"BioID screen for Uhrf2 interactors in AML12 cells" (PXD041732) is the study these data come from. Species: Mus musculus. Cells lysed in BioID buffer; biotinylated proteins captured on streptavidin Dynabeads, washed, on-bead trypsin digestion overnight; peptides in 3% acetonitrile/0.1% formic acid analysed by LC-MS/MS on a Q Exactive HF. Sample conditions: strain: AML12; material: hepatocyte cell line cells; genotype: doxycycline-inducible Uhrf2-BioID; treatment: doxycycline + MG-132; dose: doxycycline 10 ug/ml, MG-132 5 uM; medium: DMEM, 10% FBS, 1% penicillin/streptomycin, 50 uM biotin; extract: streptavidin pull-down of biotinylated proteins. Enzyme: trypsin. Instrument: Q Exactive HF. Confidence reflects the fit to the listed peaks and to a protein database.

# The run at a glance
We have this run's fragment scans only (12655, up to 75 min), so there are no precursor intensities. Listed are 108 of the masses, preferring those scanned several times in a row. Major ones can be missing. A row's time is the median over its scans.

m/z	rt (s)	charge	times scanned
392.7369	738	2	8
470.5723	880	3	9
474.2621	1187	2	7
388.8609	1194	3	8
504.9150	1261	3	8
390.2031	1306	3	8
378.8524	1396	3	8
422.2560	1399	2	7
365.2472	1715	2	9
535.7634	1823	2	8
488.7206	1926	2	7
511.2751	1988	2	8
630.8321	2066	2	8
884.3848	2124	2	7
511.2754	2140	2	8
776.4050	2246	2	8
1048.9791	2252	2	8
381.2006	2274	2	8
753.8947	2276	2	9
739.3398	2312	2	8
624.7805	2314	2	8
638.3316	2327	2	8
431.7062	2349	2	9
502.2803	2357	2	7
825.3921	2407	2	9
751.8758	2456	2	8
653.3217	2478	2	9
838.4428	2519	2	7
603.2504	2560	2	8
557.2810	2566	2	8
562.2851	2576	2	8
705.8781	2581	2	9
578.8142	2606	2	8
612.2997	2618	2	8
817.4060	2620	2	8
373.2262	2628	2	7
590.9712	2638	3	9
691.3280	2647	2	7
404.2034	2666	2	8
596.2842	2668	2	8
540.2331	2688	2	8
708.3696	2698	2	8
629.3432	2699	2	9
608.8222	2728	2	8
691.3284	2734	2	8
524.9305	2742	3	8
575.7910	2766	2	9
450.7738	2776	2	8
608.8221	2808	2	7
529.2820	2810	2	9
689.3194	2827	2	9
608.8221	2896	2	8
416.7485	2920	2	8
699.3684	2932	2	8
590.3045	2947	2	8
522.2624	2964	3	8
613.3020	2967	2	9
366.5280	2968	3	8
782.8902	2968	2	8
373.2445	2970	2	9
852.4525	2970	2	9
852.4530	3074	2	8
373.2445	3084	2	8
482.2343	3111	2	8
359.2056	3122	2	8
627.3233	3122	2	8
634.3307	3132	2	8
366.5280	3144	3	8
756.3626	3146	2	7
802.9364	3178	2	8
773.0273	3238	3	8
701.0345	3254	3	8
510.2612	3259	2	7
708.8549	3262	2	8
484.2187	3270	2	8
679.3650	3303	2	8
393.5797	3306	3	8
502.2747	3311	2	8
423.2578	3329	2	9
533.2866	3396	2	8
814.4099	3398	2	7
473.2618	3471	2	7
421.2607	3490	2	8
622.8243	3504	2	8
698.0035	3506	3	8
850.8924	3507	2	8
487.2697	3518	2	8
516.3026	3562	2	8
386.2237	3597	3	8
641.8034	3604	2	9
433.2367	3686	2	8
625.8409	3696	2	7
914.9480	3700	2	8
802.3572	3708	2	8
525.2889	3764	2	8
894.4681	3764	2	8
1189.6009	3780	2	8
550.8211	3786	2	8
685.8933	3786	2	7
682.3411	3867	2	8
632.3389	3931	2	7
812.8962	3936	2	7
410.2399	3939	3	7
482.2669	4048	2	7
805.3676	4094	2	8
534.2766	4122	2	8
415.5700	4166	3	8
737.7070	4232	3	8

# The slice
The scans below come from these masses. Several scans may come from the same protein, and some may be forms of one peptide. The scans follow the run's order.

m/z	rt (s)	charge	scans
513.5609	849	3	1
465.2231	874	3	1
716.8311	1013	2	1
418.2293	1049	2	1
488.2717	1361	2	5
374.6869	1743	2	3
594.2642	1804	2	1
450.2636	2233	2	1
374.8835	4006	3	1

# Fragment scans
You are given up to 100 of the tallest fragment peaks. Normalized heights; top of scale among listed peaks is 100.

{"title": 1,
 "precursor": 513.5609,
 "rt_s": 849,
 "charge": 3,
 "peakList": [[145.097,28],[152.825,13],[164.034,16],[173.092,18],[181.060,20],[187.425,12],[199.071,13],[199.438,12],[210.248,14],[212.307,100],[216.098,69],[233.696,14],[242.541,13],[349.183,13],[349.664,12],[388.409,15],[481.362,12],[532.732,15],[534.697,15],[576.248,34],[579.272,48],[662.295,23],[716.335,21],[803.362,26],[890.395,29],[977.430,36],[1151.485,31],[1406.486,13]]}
Annotated peaks:
349.183 y3 +SSR
579.272 y5 +TE
716.335 y6 +H
803.362 y7 +S
890.395 y8 +S
977.430 y9 +S
532.732 y10^2 +S
1151.485 y11 +S
576.248 y11^2
662.295 y13^2 +TA
216.098 b2 +SQ
349.664 y6-18^2
199.071 b2-17
145.097 internal-TA-28
173.092 internal-TA
Proposed peptide: SQTASSSSSHTESSR (99%)
From: AF4/FMR2 family, member 1 (Aff1, E9Q921)

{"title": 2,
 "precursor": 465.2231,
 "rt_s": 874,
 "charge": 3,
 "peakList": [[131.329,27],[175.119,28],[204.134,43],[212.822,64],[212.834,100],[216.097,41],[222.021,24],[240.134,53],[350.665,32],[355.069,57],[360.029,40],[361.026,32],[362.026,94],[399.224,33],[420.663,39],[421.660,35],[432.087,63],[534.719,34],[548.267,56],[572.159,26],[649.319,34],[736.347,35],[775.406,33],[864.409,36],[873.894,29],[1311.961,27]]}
Annotated peaks:
204.134 y2 +KG
548.267 y5 +SQE
649.319 y6 +T
736.347 y7 +S
864.409 y9 +GA
216.097 b3 +GGT
Proposed peptide: GGTADKGASTSQEKG (90%)
From: Myeloid/lymphoid or mixed-lineage leukemia; translocated to, 6 (Mllt6, B1AR10)

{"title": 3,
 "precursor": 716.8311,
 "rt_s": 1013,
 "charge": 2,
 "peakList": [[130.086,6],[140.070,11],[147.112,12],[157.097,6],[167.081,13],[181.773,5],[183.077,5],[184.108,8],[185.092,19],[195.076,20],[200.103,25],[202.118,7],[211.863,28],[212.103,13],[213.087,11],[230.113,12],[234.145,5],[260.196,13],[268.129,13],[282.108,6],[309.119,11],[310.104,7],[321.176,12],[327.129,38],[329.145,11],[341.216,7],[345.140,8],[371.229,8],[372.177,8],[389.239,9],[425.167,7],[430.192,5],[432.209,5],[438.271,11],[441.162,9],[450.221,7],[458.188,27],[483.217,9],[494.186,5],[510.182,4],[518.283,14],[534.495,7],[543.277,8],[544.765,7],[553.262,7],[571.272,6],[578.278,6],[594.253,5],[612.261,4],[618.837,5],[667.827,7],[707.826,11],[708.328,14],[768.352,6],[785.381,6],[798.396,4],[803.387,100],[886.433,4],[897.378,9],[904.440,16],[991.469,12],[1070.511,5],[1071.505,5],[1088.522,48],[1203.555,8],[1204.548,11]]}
Annotated peaks:
147.112 y1 +K
234.145 y2 +S
321.176 y3 +S
450.221 y4 +E
578.278 y5 +Q
803.387 y7 +PQ
904.440 y8 +T
991.469 y9 +S
1088.522 y10 +P
544.765 y10^2
1203.555 y11 +D
230.113 b2 +QT
345.140 b3 +D
130.086 y1-17
432.209 y4-18
785.381 y7-18
886.433 y8-18
1070.511 y10-18
1071.505 y10-17
212.103 b2-18
213.087 b2-17
327.129 b3-18
425.167 b4-17
612.261 b6-18
202.118 a2
707.826 precursor-18^2
157.097 internal-PS-28
167.081 internal-PS-18
185.092 internal-PS
483.217 internal-PQQE
708.328 precursor-18^2+i
1204.548 y11+i
Proposed peptide: QTDPSTPQQESSK (99%)
From: Cyclin-dependent kinase 13 (Cdk13, Q69ZA1)

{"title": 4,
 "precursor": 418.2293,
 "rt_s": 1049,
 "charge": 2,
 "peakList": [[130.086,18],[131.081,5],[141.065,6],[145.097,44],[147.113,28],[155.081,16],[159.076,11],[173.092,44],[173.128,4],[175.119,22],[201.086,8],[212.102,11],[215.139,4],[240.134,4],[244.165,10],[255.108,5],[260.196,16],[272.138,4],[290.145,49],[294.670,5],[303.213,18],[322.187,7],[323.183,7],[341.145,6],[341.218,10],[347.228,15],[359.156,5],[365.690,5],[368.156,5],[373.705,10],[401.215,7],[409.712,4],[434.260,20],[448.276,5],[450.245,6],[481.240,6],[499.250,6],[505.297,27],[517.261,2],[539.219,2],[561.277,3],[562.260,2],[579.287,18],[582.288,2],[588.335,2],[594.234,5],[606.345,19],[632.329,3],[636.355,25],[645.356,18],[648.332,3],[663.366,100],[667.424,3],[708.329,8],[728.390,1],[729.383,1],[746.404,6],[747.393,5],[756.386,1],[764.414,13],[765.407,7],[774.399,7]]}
Annotated peaks:
147.113 y1 +K
260.196 y2 +L
347.228 y3 +S
434.260 y4 +S
505.297 y5 +A
606.345 y6 +T
663.366 y7 +G
764.414 y8 +T
173.092 b2 +AT
130.086 y1-17
588.335 y6-18
294.670 y6-18^2
645.356 y7-18
323.183 y7-18^2
746.404 y8-18
747.393 y8-17
373.705 y8-18^2
155.081 b2-18
212.102 b3-18
145.097 a2
409.712 precursor-17^2
131.081 internal-TG-28
141.065 internal-TG-18
159.076 internal-TG
Proposed peptide: ATGTASSLK (99%)
From: G-patch domain and KOW motifs-containing protein (Gpkow, Q56A08)

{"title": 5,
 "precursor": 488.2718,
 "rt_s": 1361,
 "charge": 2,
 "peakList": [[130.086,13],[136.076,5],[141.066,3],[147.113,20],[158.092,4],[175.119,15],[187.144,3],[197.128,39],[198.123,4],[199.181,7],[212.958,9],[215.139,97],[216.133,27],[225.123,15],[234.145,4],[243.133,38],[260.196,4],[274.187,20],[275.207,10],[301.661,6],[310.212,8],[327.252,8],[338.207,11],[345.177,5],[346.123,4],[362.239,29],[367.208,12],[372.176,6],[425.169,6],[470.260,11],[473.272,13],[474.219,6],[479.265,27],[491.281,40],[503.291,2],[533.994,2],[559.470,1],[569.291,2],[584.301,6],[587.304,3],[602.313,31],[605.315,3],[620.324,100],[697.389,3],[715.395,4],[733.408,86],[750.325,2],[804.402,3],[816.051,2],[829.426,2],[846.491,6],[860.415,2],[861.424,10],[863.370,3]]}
Annotated peaks:
147.113 y1 +K
275.207 y2 +K
362.239 y3 +S
491.281 y4 +E
620.324 y5 +E
733.408 y6 +I
367.208 y6^2
846.491 y7 +L
243.133 b2 +EL
829.426 b7
130.086 y1-17
473.272 y4-18
602.313 y5-18
301.661 y5-18^2
715.395 y6-18
225.123 b2-18
338.207 b3-18
215.139 a2
479.265 precursor-18^2
198.123 internal-SK-18
216.133 internal-SK
345.177 internal-ESK
346.123 internal-EES
372.176 internal-IEE
474.219 internal-EESK
Proposed peptide: ELIEESKK (99%)
From: G-patch domain and KOW motifs-containing protein (Gpkow, Q56A08)

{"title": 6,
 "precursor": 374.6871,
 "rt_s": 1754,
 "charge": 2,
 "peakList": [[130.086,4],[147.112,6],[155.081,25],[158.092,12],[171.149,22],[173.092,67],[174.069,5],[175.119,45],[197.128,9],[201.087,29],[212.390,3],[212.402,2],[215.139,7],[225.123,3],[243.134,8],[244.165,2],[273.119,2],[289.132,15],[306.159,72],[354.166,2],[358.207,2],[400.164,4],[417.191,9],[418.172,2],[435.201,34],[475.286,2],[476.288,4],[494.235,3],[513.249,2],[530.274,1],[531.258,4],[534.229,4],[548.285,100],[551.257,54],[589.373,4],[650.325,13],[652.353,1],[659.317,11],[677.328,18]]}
Annotated peaks: no assignments
Proposed peptide: no reliable match

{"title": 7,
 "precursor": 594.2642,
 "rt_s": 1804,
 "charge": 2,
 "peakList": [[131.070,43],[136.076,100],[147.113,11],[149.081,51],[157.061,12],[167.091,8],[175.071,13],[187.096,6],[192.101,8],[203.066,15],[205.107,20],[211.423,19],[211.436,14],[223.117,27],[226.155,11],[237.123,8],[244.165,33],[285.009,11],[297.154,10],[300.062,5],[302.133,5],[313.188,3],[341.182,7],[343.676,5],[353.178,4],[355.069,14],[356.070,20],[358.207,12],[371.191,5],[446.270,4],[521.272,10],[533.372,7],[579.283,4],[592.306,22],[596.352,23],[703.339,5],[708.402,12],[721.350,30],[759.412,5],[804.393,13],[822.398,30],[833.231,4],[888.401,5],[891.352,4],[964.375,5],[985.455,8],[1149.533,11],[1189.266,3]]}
Annotated peaks:
147.113 y1 +K
244.165 y2 +P
358.207 y3 +N
521.272 y4 +Y
592.306 y5 +A
721.350 y6 +E
822.398 y7 +T
985.455 y8 +Y
203.066 b2 +SD
226.155 y2-18
341.182 y3-17
703.339 y6-18
804.393 y7-18
175.071 a2
302.133 internal-TEA
136.076 immonium Y
Proposed peptide: SDYTEAYNPK (99%)
From: Dual specificity protein kinase CLK1 (Clk1, P22518)

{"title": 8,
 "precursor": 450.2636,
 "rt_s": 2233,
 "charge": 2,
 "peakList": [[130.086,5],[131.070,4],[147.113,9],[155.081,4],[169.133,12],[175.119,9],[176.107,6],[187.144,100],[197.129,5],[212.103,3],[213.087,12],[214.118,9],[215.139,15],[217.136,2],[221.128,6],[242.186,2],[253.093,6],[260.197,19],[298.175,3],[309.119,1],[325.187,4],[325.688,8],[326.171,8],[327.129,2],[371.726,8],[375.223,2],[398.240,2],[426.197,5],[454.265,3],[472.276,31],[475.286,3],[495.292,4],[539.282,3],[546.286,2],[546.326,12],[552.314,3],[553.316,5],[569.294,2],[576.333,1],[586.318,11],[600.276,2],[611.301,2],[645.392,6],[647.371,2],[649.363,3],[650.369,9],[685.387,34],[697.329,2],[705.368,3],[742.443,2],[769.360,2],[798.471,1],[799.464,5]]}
Annotated peaks:
147.113 y1 +K
260.197 y2 +I
375.223 y3 +D
472.276 y4 +P
586.318 y5 +N
685.387 y6 +V
798.471 y7 +I
215.139 b2 +TI
130.086 y1-17
242.186 y2-18
454.265 y4-18
569.294 y5-17
197.129 b2-18
187.144 a2
212.103 internal-NP
213.087 internal-PD
214.118 internal-VN
326.171 internal-PDI
327.129 internal-NPD
426.197 internal-VNPD
Proposed peptide: TIVNPDIK (99%)
From: Dual specificity protein kinase CLK1 (Clk1, P22518)

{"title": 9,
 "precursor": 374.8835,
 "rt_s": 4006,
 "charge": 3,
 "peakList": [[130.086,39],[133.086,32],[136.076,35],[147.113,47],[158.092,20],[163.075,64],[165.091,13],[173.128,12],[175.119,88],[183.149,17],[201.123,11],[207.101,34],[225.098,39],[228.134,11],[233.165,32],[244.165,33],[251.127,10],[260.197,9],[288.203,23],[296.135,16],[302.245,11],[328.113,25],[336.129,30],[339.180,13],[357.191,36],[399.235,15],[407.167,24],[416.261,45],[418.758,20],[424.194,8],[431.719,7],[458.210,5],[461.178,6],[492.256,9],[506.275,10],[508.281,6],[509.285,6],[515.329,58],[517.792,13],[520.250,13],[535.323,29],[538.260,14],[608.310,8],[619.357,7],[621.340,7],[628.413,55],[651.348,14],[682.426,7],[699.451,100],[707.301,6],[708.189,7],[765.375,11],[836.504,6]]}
Annotated peaks:
175.119 y1 +R
288.203 y2 +L
416.261 y3 +Q
515.329 y4 +V
628.413 y5 +L
699.451 y6 +A
836.504 y7 +H
418.758 y7^2
424.194 b4
608.310 b6 +AL
158.092 y1-17
399.235 y3-17
682.426 y6-17
517.792 y9-17^2
407.167 b4-17
225.098 internal-SH
228.134 internal-VQ
296.135 internal-SHA
Proposed peptide: AQSHALVQLR (99%)
From: G-patch domain and KOW motifs-containing protein (Gpkow, Q56A08)

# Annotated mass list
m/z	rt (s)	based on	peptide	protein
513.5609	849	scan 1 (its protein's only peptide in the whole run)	SQTASSSSSHTESSR	Aff1 (rests on one peptide)
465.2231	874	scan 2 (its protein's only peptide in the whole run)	GGTADKGASTSQEKG	Mllt6 (rests on one peptide)
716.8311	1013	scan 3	QTDPSTPQQESSK	Cdk13
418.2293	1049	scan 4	ATGTASSLK	Gpkow
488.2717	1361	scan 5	ELIEESKK	Gpkow
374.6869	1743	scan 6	not assigned	-
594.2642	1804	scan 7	SDYTEAYNPK	Clk1
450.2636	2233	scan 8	TIVNPDIK	Clk1
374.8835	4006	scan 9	AQSHALVQLR	Gpkow

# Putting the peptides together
- Scans 4, 5 and 9: 3 peptides of G-patch domain and KOW motifs-containing protein (Gpkow, Q56A08). These scans cover residues 107-114, 318-326 and 454-463 of its 488 residues.
- Scans 7 and 8: 2 peptides of Dual specificity protein kinase CLK1 (Clk1, P22518). These scans cover residues 298-307 and 314-321 of its 483 residues.